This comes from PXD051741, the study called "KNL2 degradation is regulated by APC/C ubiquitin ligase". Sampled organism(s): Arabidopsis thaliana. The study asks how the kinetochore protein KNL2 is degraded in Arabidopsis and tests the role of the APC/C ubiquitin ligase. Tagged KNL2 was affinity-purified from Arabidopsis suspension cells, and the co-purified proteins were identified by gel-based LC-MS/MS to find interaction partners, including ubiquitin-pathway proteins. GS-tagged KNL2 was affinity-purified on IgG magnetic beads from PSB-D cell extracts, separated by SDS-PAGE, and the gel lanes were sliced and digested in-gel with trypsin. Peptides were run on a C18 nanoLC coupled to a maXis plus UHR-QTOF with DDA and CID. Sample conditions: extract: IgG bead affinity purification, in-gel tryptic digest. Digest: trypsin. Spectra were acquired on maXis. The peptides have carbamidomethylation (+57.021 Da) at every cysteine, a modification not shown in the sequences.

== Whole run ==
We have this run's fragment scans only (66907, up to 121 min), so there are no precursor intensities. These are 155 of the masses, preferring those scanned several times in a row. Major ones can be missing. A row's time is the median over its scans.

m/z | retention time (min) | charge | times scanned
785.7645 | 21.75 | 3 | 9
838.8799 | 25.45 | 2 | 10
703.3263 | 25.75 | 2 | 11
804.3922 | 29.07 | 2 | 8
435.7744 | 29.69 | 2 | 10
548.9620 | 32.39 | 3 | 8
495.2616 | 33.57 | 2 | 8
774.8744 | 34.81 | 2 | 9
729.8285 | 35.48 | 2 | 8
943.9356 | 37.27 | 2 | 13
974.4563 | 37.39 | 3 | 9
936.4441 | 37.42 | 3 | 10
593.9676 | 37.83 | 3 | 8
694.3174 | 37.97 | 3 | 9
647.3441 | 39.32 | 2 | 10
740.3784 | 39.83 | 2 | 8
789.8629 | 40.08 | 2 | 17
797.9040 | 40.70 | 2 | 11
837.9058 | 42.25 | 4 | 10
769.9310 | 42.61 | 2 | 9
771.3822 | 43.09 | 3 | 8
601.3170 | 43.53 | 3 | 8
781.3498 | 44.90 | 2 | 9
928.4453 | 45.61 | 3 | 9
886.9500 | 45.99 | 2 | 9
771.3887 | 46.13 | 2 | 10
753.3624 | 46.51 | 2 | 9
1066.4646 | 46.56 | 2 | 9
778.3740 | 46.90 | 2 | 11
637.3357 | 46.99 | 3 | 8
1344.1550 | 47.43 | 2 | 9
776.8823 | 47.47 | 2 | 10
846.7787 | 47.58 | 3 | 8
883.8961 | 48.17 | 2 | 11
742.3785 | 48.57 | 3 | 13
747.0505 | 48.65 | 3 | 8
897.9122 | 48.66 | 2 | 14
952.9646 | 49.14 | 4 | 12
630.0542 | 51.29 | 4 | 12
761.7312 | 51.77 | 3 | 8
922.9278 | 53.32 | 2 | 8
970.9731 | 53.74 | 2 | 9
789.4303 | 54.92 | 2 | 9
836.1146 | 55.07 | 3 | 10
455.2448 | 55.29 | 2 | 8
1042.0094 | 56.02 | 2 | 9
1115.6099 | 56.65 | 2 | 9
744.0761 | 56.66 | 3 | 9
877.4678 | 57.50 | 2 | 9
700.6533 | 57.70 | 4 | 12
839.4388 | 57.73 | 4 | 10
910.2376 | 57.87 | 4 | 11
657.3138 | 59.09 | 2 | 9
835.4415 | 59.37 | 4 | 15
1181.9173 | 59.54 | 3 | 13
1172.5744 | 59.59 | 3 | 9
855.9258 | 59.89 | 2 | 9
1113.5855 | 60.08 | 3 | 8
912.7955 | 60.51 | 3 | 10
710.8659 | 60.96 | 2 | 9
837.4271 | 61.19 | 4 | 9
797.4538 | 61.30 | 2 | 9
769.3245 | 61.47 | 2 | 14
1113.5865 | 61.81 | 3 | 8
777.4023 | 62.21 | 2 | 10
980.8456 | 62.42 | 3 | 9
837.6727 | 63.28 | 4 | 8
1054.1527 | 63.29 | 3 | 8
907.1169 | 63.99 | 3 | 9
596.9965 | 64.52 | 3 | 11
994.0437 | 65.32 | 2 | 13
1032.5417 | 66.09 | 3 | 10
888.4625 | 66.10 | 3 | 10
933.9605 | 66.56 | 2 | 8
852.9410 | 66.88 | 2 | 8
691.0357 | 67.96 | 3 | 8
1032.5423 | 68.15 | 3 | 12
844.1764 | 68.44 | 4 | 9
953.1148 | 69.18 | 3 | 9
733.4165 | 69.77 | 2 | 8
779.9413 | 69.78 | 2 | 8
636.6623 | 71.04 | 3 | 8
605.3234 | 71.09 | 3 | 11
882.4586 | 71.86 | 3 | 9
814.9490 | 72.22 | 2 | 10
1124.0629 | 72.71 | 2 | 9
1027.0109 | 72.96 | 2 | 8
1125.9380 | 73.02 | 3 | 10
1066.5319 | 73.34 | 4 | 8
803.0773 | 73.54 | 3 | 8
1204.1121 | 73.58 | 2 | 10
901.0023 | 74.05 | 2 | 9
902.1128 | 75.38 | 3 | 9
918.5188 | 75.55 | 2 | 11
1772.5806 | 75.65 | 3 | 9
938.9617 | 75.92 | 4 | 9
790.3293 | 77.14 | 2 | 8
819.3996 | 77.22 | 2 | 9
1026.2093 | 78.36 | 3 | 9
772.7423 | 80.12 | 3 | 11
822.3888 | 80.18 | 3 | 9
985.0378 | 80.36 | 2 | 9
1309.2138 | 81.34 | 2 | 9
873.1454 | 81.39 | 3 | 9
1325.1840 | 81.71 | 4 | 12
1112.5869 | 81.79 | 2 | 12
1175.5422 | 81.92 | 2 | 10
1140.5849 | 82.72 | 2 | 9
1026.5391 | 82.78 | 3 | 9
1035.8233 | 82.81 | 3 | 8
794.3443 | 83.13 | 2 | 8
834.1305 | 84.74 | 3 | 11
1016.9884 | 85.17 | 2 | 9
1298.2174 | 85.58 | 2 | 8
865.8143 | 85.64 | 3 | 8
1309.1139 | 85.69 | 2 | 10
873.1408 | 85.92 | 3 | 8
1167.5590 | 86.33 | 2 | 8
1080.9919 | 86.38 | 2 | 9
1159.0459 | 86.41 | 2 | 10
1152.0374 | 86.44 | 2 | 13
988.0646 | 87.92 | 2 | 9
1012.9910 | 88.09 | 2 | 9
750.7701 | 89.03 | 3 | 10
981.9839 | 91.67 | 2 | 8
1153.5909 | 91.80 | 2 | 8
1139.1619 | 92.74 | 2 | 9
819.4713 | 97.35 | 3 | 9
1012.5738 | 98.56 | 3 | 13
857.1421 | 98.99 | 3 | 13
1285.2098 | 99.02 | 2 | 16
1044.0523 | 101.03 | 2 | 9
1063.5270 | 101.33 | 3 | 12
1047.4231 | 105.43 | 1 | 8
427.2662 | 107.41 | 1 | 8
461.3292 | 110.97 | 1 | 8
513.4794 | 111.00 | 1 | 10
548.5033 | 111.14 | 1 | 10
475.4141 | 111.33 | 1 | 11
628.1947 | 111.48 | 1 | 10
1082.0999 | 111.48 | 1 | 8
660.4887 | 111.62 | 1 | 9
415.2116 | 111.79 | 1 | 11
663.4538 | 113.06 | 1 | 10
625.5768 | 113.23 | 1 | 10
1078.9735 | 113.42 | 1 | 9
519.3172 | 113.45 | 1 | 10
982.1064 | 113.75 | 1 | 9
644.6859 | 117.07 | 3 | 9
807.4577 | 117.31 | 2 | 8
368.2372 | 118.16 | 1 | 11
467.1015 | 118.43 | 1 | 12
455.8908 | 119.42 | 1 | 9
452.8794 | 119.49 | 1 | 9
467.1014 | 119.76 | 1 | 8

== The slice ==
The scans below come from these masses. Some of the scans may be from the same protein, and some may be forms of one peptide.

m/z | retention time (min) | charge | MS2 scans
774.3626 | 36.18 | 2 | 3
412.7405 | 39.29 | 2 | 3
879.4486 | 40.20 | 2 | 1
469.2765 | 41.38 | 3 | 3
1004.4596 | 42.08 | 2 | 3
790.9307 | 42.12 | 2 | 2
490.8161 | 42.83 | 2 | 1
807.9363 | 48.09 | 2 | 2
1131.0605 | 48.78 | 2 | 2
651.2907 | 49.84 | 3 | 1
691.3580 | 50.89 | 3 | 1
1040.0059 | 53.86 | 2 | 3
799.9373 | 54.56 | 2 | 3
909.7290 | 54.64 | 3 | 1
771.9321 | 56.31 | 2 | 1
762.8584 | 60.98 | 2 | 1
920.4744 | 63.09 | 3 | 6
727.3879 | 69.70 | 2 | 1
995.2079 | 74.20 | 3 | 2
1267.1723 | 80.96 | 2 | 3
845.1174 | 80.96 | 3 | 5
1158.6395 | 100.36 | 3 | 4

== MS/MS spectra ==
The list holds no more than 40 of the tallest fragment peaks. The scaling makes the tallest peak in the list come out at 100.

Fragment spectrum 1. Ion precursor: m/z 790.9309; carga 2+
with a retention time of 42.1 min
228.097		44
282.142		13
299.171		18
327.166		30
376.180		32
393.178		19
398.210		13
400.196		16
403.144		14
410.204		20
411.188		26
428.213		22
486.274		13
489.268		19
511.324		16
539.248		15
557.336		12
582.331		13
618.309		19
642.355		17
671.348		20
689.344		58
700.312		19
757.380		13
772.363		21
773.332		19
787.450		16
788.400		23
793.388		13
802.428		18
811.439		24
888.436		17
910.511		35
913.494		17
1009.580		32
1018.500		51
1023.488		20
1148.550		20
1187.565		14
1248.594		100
Possible identities: {"NLACLVVLNVSHNK": 0.90}
Fragment ions: b3-NH3 at 282.142, b3 at 299.171, y3 at 398.210, b6 at 671.348, y7 at 811.439, y8 at 910.511, y9 at 1009.580

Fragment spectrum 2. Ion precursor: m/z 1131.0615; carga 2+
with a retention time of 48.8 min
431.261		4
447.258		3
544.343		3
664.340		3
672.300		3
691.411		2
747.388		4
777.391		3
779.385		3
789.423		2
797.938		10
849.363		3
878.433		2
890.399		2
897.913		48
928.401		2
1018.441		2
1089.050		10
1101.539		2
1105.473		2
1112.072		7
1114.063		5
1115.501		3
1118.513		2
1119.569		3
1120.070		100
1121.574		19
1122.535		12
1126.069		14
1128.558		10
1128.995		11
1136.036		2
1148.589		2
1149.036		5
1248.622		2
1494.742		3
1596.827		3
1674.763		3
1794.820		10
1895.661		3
Possible identities: {"AAEYMEIPVRRTDDEPLQK": 0.30, "EEFPEEEKPLMPVALSPYR": 0.10}
Different peptides fit this precursor.
Fragment ions, taking the likeliest candidate: y9 at 1101.539, precursor-NH3(2+) at 1122.535

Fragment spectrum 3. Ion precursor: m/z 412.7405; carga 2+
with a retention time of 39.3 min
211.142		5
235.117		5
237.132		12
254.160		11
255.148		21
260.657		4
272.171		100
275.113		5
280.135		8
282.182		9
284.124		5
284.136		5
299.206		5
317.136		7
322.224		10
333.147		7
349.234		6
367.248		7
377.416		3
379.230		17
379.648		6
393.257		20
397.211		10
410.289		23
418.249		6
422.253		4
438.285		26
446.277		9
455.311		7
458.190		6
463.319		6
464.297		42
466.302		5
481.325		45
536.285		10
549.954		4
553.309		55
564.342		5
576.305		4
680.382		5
Possible identities: unidentified

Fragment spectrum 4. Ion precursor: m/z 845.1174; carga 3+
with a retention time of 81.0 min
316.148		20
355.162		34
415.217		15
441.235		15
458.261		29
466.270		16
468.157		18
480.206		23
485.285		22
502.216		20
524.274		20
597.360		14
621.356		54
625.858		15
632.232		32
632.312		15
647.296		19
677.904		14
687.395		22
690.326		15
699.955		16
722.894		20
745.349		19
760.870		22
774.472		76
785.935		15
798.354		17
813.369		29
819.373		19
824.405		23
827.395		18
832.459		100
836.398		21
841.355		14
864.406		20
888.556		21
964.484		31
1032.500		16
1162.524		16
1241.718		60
Possible identities: {"SLDVSFNSISELPEQIGSAISLVK": 0.90}
Fragment ions: b3 at 316.148, int PEQ at 355.162, b4 at 415.217, y12(2+) at 621.356, y13(2+) at 677.904, b7-H2O at 745.349, y8 at 774.472, y15(2+) at 785.935, b10-H2O at 1032.500, b11-NH3 at 1162.524, y12 at 1241.718

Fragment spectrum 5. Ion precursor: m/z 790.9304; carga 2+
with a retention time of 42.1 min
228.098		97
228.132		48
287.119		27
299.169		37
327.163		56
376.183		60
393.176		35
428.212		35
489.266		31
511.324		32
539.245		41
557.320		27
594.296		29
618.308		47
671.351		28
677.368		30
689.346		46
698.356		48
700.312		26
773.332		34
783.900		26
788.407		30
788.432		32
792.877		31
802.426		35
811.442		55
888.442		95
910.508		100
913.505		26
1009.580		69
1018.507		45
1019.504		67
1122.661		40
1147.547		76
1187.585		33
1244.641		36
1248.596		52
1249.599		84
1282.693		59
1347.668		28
The same precursor as scan 1 and at about the same time. The peaks in common include scan 1's b3, b6, y7, y8 and y9.
Possible identities: {"NLACLVVLNVSHNK": 0.99}
Fragment ions: b2 at 228.132, b3 at 299.169, b6 at 671.351, y12(2+) at 677.368, y6 at 698.356, y7 at 811.442, y8 at 910.508, y9 at 1009.580, y10 at 1122.661, y11 at 1282.693

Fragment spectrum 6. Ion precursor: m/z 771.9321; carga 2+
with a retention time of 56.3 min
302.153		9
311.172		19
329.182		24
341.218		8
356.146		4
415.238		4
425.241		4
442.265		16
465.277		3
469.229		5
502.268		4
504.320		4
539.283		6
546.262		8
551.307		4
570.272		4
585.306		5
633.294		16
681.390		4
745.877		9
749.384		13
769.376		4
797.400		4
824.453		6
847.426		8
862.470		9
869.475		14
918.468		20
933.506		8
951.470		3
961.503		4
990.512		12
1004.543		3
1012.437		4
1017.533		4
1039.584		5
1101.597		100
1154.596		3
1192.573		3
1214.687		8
Possible identities: {"LSQLPAAIGELTAMK": 0.90}
Fragment ions: b3-H2O at 311.172, b3 at 329.182, b4-NH3 at 425.241, b4 at 442.265, int PAAIGE at 539.283, y11(2+) at 551.307, b7 at 681.390, y7 at 749.384, y8 at 862.470, y9 at 933.506, y10 at 1004.543, y11 at 1101.597, y12 at 1214.687

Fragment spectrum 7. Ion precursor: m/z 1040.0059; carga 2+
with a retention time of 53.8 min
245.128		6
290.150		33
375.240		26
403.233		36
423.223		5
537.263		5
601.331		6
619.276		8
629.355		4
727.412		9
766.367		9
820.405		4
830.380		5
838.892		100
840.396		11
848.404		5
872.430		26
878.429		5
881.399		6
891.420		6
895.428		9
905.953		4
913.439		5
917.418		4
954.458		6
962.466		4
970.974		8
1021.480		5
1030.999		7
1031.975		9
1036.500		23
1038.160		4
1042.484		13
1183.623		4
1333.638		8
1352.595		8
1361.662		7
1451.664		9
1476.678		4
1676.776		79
Possible identities: {"AAFIPQVNDELDTQNFEK": 0.90}
Fragment ions: b3 at 290.150, a4 at 375.240, b4 at 403.233, y3 at 423.223, y4 at 537.263, b7 at 727.412, y6 at 766.367, y14-NH3(2+) at 830.380, y14(2+) at 838.892, y7 at 881.399, y15(2+) at 895.428, precursor-H2O(2+) at 1030.999, y11 at 1352.595, y12 at 1451.664, y14 at 1676.776

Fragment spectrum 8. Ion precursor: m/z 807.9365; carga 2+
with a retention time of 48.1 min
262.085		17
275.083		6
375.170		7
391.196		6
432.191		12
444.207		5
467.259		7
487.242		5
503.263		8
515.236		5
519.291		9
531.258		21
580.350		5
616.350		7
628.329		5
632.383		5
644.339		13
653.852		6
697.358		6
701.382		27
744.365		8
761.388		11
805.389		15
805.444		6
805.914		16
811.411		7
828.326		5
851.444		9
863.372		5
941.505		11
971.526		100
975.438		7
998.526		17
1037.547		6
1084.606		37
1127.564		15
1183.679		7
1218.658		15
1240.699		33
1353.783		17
Possible identities: {"NM[Oxidation]LGVLPQNIGSLSR": 0.99}
Fragment ions: b2 at 262.085, b3 at 375.170, b4 at 432.191, b5-CH4SO at 467.259, a5 at 503.263, y5 at 519.291, b5 at 531.258, a6 at 616.350, b6 at 644.339, b8-H2O at 851.444, y9 at 971.526, y10 at 1084.606, y11 at 1183.679, y12 at 1240.699, y13 at 1353.783

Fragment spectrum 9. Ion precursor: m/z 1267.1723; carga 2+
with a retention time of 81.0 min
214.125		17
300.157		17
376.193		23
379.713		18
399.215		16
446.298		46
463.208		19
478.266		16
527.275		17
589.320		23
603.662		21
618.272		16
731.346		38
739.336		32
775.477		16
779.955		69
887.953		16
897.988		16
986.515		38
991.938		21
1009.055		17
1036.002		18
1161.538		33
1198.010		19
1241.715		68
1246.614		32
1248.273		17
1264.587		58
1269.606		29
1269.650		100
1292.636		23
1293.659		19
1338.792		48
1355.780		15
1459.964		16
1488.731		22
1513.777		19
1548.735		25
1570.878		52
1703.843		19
Possible identities: {"SLDVSFNSISELPEQIGSAISLVK": 0.60}
Fragment ions: y4 at 446.298, b11-H2O at 1161.538, y12 at 1241.715, b12 at 1292.636, y15 at 1570.878

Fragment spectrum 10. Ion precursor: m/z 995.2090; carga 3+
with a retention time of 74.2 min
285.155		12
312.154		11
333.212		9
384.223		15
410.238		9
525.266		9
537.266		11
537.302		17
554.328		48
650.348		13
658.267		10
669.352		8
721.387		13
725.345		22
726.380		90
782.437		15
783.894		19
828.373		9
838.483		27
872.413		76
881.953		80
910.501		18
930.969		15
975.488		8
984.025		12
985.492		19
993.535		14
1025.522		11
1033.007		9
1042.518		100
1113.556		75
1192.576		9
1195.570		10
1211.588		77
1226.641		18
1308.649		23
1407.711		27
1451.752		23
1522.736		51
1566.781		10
Possible identities: {"HLDISNNNISSLPPELGLLEPTLEVLR": 0.60}
Fragment ions: y15(2+) at 838.483, b11 at 1195.570, b12 at 1308.649

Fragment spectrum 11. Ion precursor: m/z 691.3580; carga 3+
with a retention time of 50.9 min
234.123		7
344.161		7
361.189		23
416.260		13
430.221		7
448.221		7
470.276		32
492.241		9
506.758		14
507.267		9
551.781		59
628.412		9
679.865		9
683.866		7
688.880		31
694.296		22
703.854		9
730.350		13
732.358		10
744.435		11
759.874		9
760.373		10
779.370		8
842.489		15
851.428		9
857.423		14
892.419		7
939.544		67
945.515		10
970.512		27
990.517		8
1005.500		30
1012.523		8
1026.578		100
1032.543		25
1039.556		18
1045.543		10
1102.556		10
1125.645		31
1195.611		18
Possible identities: {"IKELDEELPPGFEESLAR": 0.60}
Fragment ions: y10(2+) at 551.781, y7 at 851.428, b7 at 857.423, b8 at 970.512, y9 at 1005.500, y10 at 1102.556

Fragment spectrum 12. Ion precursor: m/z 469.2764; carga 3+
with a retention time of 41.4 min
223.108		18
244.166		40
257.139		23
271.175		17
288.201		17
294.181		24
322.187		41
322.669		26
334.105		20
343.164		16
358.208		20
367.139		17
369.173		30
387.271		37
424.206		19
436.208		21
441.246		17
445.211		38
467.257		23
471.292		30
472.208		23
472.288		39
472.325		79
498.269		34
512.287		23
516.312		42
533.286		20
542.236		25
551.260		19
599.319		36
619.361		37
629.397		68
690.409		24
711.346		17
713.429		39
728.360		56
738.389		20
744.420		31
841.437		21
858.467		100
Possible identities: {"LILAHNDIEVLR": 0.99}
Fragment ions: y2-NH3 at 271.175, y2 at 288.201, int LAH at 322.187, y3 at 387.271, y8(2+) at 498.269, y4 at 516.312, y5 at 629.397, y6 at 744.420, y7-NH3 at 841.437, y7 at 858.467

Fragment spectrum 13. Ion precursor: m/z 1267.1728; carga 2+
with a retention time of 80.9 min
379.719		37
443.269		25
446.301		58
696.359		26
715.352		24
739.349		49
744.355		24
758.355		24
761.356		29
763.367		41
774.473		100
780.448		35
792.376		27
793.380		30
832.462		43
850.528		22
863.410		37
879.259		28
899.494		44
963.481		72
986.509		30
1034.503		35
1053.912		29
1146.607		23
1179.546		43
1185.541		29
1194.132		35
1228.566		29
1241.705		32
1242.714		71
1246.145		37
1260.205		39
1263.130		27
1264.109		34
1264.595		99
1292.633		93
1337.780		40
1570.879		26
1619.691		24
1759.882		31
Possible identities: {"SLDVSFNSISELPEQIGSAISLVK": 0.90}
Fragment ions: y4 at 446.301, b7 at 763.367, y8 at 774.473, b9 at 963.481, b11 at 1179.546, y12 at 1241.705, b12 at 1292.633, y13-NH3 at 1337.780, y15 at 1570.879, b16 at 1759.882

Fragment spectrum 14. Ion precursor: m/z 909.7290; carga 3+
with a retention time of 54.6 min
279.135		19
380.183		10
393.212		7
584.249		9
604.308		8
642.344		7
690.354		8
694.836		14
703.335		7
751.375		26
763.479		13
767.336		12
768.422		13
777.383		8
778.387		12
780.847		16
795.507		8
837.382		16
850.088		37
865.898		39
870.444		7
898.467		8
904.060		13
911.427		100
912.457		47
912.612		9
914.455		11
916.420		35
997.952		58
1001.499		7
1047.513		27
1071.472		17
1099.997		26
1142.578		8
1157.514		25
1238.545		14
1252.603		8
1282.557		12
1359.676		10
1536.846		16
Possible identities: {"YSYDGFYTPVSWHDGSNFSDVQR": 0.90}
Fragment ions: y5 at 604.308, y6 at 751.375, y15(2+) at 865.898, precursor-NH3(3+) at 904.060, y16(2+) at 916.420, y17(2+) at 997.952, y19(2+) at 1099.997, y20(2+) at 1157.514, y22(2+) at 1282.557

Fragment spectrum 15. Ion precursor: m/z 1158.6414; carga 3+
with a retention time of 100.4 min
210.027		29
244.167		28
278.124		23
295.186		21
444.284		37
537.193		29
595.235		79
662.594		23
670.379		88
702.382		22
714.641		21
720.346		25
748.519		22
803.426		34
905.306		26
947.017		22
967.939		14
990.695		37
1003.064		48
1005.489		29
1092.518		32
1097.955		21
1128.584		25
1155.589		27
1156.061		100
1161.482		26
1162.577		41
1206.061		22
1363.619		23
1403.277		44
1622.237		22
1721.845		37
Possible identities: {"IQLSEVPEDILNLSNLIILDLNQNSLQSIPK": 0.55}
Fragment ions: y2 at 244.167, y4 at 444.284, b6 at 670.379, y10 at 1128.584

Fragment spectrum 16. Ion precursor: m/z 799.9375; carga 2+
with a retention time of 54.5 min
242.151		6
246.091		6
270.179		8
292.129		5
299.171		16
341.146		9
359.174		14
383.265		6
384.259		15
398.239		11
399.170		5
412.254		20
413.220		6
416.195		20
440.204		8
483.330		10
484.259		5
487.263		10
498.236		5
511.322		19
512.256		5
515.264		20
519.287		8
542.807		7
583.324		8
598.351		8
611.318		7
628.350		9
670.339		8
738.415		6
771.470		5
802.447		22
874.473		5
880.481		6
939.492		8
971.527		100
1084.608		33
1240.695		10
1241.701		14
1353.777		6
Compared with scan 8, this peptide measures about 16.00 Da lighter. The peaks in common include scan 8's y5, y9, y10, y12 and y13. Moved by the same mass: scan 8's b2 to 246.091, b3 to 359.174, b4 to 416.195, b5 to 515.264, b6 to 628.350.
Possible identities: {"NMLGVLPQNIGSLSR": 0.99}
Fragment ions: b2 at 246.091, int LGV at 270.179, b3 at 359.174, int LGVL at 383.265, b4-NH3 at 399.170, b4 at 416.195, b5-NH3 at 498.236, b5 at 515.264, y5 at 519.287, y10(2+) at 542.807, b6-NH3 at 611.318, b6 at 628.350, y8 at 874.473, y9 at 971.527, y10 at 1084.608, y12 at 1240.695, y12+i at 1241.701, y13 at 1353.777

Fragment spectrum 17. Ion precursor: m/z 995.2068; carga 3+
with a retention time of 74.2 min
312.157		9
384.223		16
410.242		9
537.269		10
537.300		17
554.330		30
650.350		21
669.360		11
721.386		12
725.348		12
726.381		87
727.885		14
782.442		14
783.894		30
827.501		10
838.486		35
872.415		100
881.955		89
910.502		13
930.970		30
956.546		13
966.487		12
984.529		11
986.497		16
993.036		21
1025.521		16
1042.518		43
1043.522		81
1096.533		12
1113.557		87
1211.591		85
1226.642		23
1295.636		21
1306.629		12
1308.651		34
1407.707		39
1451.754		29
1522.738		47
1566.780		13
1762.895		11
Possible identities: {"HLDISNNNISSLPPELGLLEPTLEVLR": 0.60}
Fragment ions: y7 at 827.501, y15(2+) at 838.486, y8 at 956.546, b12 at 1308.651

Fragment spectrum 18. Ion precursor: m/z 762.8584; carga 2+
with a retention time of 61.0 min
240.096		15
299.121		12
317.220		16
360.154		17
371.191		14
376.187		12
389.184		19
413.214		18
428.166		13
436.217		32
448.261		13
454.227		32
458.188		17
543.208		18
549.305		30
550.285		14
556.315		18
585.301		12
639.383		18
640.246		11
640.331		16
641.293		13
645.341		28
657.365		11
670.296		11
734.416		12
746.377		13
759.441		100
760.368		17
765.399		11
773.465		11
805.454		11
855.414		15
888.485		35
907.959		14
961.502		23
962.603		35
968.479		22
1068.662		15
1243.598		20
Possible identities: {"MGADDFEPLTMIGK": 0.90}
Fragment ions: y3 at 317.220, y4 at 448.261, y5 at 549.305, int PLTMI at 556.315, y7 at 759.441, y8 at 888.485

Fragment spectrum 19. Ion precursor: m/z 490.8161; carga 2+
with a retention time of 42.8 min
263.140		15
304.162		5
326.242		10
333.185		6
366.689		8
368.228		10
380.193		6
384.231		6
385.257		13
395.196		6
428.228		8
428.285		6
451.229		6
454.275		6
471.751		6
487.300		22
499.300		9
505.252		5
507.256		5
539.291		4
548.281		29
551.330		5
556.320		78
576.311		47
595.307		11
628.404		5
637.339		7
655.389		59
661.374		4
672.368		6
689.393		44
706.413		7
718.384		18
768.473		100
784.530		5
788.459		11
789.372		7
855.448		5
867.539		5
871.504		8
Possible identities: {"LVLVGNPLR": 0.99}
Fragment ions: b3 at 326.242, y3-NH3 at 368.228, y3 at 385.257, y4 at 499.300, y5-NH3 at 539.291, y5 at 556.320, y6 at 655.389, y7 at 768.473, y8 at 867.539

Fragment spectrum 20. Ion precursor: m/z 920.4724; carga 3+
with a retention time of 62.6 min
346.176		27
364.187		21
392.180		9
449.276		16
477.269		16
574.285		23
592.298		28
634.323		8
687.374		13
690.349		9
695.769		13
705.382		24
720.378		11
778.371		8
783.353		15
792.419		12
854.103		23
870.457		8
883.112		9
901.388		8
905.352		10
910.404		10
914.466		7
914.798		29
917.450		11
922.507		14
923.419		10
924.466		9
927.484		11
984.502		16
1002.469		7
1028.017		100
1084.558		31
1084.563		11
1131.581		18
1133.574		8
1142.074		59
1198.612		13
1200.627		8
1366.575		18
Possible identities: {"LSYLDLSNNSLTGLHPELGNMTTLR": 0.90}
Fragment ions: b3-H2O at 346.176, b3 at 364.187, int YLD at 392.180, a4 at 449.276, b4 at 477.269, b5-H2O at 574.285, b5 at 592.298, b6-H2O at 687.374, b6 at 705.382, b7 at 792.419, y16(2+) at 870.457, precursor-H2O(3+) at 914.466, precursor-NH3(3+) at 914.798, y17(2+) at 927.484, b18(2+) at 984.502, y19(2+) at 1028.017, y20(2+) at 1084.558, y10 at 1131.581, y21(2+) at 1142.074, y22(2+) at 1198.612

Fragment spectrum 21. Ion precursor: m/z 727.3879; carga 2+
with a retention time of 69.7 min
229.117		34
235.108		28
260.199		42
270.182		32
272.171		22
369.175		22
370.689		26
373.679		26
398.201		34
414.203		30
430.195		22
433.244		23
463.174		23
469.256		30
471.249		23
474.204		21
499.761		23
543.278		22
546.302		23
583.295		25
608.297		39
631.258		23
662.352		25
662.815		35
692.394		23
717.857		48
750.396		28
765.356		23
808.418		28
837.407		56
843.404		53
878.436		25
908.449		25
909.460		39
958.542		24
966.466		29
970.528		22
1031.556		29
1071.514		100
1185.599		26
Possible identities: no peptide assigned

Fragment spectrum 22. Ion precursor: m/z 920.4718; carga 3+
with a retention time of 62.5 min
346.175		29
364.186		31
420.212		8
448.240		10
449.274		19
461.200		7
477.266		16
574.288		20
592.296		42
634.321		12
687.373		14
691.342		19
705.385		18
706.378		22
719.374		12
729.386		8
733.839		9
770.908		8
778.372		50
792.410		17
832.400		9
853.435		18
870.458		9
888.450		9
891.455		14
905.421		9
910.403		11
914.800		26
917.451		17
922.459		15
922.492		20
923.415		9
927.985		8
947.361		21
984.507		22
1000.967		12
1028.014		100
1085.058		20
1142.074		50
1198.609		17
The same precursor as scan 20 and at about the same time. Shared peaks include that scan's b5, b6, b7, b18(2+), y16(2+), y19(2+), y21(2+) and y22(2+).
Possible identities: {"LSYLDLSNNSLTGLHPELGNMTTLR": 0.90}
Fragment ions: b3-H2O at 346.175, b3 at 364.186, a4 at 449.274, b4 at 477.266, b5-H2O at 574.288, b5 at 592.296, b6-H2O at 687.373, b6 at 705.385, b7 at 792.410, y16(2+) at 870.458, b8-H2O at 888.450, precursor-NH3(3+) at 914.800, b18(2+) at 984.507, y19(2+) at 1028.014, y21(2+) at 1142.074, y22(2+) at 1198.609

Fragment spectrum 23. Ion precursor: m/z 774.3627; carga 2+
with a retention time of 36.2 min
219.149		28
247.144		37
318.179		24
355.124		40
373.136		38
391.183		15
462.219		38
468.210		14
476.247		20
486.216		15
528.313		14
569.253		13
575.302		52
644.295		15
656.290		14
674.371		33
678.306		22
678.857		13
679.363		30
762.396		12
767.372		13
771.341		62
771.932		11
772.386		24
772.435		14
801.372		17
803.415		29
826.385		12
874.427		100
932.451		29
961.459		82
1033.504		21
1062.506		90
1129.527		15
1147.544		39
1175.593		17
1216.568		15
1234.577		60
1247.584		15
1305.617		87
Possible identities: {"EDQLTSPVSDSVDR": 0.99}
Fragment ions: b3-H2O at 355.124, b3 at 373.136, b4-H2O at 468.210, y4 at 476.247, b4 at 486.216, b5-H2O at 569.253, b6-H2O at 656.290, y6 at 678.306, y8 at 874.427, y9 at 961.459, y10 at 1062.506, y11 at 1175.593

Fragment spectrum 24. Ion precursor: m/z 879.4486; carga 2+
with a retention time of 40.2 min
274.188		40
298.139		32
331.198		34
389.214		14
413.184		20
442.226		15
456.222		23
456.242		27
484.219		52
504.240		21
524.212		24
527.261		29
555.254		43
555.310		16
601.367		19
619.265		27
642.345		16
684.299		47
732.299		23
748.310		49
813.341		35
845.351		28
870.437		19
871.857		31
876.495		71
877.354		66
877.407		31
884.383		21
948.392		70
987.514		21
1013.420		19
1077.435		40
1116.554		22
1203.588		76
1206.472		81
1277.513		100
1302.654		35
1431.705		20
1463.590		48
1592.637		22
Possible identities: {"LAAAEVSEEEQNNLLK": 0.90}
Fragment ions: b5 at 456.242, b6 at 555.310, y5 at 601.367, b7 at 642.345, precursor-H2O(2+) at 870.437, y8 at 987.514, y9 at 1116.554, y10 at 1203.588, y11 at 1302.654, y12 at 1431.705

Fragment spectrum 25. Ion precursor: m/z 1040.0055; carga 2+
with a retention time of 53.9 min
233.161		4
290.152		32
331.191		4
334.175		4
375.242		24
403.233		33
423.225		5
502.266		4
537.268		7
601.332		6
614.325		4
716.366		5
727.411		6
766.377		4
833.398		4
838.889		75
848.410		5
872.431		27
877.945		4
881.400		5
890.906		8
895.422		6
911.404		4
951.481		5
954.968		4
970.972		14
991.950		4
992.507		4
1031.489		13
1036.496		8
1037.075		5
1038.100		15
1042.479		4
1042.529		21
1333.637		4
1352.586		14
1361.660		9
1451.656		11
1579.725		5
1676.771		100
The same precursor as scan 7 and at about the same time. Shared peaks include scan 7's y4, y6, y7, y11, y12, y14, y14(2+) and y15(2+).
Possible identities: {"AAFIPQVNDELDTQNFEK": 0.99}
Fragment ions: b3 at 290.152, b4 at 403.233, y3 at 423.225, y4 at 537.268, b7 at 727.411, y6 at 766.377, y14(2+) at 838.889, y7 at 881.400, y15(2+) at 895.422, precursor-NH3(2+) at 1031.489, y11 at 1352.586, y12 at 1451.656, y13 at 1579.725, y14 at 1676.771

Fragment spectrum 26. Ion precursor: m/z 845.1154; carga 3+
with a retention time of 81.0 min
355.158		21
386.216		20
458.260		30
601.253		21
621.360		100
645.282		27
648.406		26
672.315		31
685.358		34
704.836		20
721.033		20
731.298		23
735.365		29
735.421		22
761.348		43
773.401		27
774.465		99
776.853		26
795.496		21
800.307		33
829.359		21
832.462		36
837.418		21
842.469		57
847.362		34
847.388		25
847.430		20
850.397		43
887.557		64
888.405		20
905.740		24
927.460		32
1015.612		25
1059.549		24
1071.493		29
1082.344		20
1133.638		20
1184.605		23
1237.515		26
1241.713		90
Same precursor as scan 4 and at about the same time. Recurring here: scan 4's y8, y12 and y12(2+).
Possible identities: {"SLDVSFNSISELPEQIGSAISLVK": 0.60}
Fragment ions: y12(2+) at 621.360, y8 at 774.465, b8 at 850.397, y9 at 887.557, y10 at 1015.612, y12 at 1241.713

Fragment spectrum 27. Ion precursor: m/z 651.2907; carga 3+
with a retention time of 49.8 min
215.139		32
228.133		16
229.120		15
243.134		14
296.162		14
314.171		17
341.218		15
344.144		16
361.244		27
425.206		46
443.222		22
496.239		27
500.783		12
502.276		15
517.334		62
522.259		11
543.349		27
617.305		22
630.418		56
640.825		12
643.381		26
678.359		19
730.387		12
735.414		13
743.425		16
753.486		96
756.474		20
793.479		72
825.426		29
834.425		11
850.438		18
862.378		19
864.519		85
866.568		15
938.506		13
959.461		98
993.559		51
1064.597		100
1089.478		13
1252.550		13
Possible identities: {"DIVEDQYDDEIDAFHK": 0.90}
Fragment ions: b2 at 229.120, y4 at 502.276, y5 at 617.305, y6 at 730.387, y14(2+) at 862.378, y9 at 1089.478, y10 at 1252.550

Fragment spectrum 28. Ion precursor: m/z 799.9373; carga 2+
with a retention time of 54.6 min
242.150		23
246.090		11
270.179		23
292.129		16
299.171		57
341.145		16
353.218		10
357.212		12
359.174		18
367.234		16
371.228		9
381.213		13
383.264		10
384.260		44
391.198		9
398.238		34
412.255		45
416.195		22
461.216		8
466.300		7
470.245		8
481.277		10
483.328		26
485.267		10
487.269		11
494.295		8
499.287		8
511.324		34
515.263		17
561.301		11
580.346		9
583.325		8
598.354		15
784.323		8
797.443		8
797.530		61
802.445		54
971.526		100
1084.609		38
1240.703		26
Same precursor as scan 16 and at about the same time. The peaks in common include that scan's b2, b3, b4, b5, y9, y10 and y12.
Possible identities: {"NMLGVLPQNIGSLSR": 0.90}
Fragment ions: b2 at 246.090, int LGV at 270.179, b3 at 359.174, int GVLP at 367.234, int IGSL at 371.228, int LGVL at 383.264, b4 at 416.195, a5 at 487.269, b5 at 515.263, y9 at 971.526, y10 at 1084.609, y12 at 1240.703

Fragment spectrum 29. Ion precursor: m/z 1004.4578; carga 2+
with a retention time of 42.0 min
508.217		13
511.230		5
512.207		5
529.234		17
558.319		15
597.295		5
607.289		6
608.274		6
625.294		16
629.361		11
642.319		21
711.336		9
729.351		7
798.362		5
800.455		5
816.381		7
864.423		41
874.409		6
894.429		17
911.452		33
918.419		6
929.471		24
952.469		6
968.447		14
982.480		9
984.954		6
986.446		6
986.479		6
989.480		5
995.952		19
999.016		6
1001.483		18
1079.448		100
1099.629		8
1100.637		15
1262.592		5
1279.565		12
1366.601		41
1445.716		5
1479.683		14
Possible identities: {"ATNNQISSLPEDMVNCSK": 0.90}
Fragment ions: y4 at 508.217, b5-H2O at 511.230, b5-NH3 at 512.207, b5 at 529.234, y5 at 607.289, b6-NH3 at 625.294, b6 at 642.319, b7-H2O at 711.336, b7 at 729.351, b8-H2O at 798.362, b8 at 816.381, b9-H2O at 911.452, y16(2+) at 918.419, b9 at 929.471, precursor-NH3(2+) at 995.952, y9 at 1079.448, y11 at 1279.565, y12 at 1366.601, y13 at 1479.683

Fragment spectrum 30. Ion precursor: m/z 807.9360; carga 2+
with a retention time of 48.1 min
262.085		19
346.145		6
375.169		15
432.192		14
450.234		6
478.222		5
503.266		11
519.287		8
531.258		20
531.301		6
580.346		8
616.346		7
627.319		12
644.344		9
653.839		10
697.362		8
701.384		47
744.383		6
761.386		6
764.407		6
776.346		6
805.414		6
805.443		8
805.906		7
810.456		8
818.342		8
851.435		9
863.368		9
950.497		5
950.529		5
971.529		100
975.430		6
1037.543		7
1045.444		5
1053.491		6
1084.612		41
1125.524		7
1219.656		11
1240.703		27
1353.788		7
Same precursor as scan 8 and at about the same time. The peaks in common include that scan's b4, b5, b6, y5, y9, y10, y12 and y13.
Possible identities: {"NM[Oxidation]LGVLPQNIGSLSR": 0.90}
Fragment ions: b2 at 262.085, b3 at 375.169, b4 at 432.192, a5 at 503.266, y5 at 519.287, b5 at 531.258, b6-CH4SO at 580.346, a6 at 616.346, b6-NH3 at 627.319, b6 at 644.344, y9 at 971.529, y10 at 1084.612, y12 at 1240.703, y13 at 1353.788

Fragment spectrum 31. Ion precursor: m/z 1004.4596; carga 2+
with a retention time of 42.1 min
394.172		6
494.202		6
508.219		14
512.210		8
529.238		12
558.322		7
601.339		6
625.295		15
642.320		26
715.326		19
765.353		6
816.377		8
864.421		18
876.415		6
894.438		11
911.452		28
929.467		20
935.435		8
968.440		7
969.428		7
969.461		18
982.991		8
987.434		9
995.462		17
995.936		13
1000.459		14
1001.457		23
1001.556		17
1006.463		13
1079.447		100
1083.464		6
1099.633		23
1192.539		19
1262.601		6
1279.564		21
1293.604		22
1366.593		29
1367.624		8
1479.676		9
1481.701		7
Same precursor as scan 29 and at about the same time. Recurring here: scan 29's b6, b8, b9, y4, y9, y11, y12 and y13.
Possible identities: {"ATNNQISSLPEDMVNCSK": 0.90}
Fragment ions: y3 at 394.172, y4 at 508.219, b5-NH3 at 512.210, b5 at 529.238, b6-NH3 at 625.295, b6 at 642.320, b8 at 816.377, b9-H2O at 911.452, b9 at 929.467, precursor-H2O(2+) at 995.462, precursor-NH3(2+) at 995.936, y9 at 1079.447, y10 at 1192.539, y11 at 1279.564, y12 at 1366.593, y13 at 1479.676

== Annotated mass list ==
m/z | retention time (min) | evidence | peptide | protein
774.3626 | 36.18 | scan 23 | EDQLTSPVSDSVDR | THAL
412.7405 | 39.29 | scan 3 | unlabelled | -
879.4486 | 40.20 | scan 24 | LAAAEVSEEEQNNLLK | non-specific serine/threonine protein kinase (A0A384L6K2)
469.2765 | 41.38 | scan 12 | LILAHNDIEVLR | Leucine-rich repeat protein contains similarity to elicitor-inducible receptor EIR (Q9LUQ2)
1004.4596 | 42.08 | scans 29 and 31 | ATNNQISSLPEDMVNCSK | Leucine-rich repeat protein contains similarity to elicitor-inducible receptor EIR (Q9LUQ2)
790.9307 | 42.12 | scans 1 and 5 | NLACLVVLNVSHNK | Leucine-rich repeat protein contains similarity to elicitor-inducible receptor EIR (Q9LUQ2)
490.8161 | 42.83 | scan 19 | LVLVGNPLR | Leucine-rich repeat protein contains similarity to elicitor-inducible receptor EIR (Q9LUQ2)
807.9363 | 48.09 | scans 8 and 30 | NM[Oxidation]LGVLPQNIGSLSR | Leucine-rich repeat protein contains similarity to elicitor-inducible receptor EIR (Q9LUQ2)
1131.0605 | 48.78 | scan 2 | AAEYMEIPVRRTDDEPLQK (only a guess) | -
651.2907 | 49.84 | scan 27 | DIVEDQYDDEIDAFHK | THAL
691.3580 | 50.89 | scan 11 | IKELDEELPPGFEESLAR (uncertain) | THAL, if the peptide is right
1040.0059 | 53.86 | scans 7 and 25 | AAFIPQVNDELDTQNFEK | non-specific serine/threonine protein kinase (A0A384L6K2)
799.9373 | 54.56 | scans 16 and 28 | NMLGVLPQNIGSLSR | Leucine-rich repeat protein contains similarity to elicitor-inducible receptor EIR (Q9LUQ2)
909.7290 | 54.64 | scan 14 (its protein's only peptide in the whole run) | YSYDGFYTPVSWHDGSNFSDVQR | ECT4 (rests on one peptide)
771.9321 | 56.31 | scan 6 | LSQLPAAIGELTAMK | Leucine-rich repeat protein contains similarity to elicitor-inducible receptor EIR (Q9LUQ2)
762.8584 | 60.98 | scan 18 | MGADDFEPLTMIGK | non-specific serine/threonine protein kinase (A0A384L6K2)
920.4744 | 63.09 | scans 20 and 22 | LSYLDLSNNSLTGLHPELGNMTTLR | Leucine-rich repeat protein contains similarity to elicitor-inducible receptor EIR (Q9LUQ2)
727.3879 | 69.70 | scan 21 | unlabelled | -
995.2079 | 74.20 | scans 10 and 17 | HLDISNNNISSLPPELGLLEPTLEVLR (uncertain) | Leucine-rich repeat protein contains similarity to elicitor-inducible receptor EIR (Q9LUQ2), if the peptide is right
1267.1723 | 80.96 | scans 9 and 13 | SLDVSFNSISELPEQIGSAISLVK | Leucine-rich repeat protein contains similarity to elicitor-inducible receptor EIR (Q9LUQ2)
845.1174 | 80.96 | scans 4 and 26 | SLDVSFNSISELPEQIGSAISLVK | Leucine-rich repeat protein contains similarity to elicitor-inducible receptor EIR (Q9LUQ2)
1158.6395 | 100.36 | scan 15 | IQLSEVPEDILNLSNLIILDLNQNSLQSIPK (uncertain) | Leucine-rich repeat protein contains similarity to elicitor-inducible receptor EIR (Q9LUQ2), if the peptide is right

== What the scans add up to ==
- Scans 1, 4, 5, 6, 8, 12, 13, 16, 19, 20, 22, 28, 29, 30 and 31: 8 peptides of Leucine-rich repeat protein contains similarity to elicitor-inducible receptor EIR (Q9LUQ2). These scans cover residues 50-61, 66-118, 144-161, 194-208, 277-301 and 303-311 of its 594 residues. Scans 9, 10, 15, 17 and 26 may belong here too.
- Scans 7, 18, 24 and 25: 3 peptides of non-specific serine/threonine protein kinase (AXX17_At4g16530, A0A384L6K2). These scans cover residues 82-97, 114-127 and 431-448 of its 551 residues.
- Scans 23 and 27: 2 peptides of Protein THALLO (THAL, Q8L3P4). These scans cover residues 20-35 and 354-367 of its 654 residues. Scan 11 may belong here too.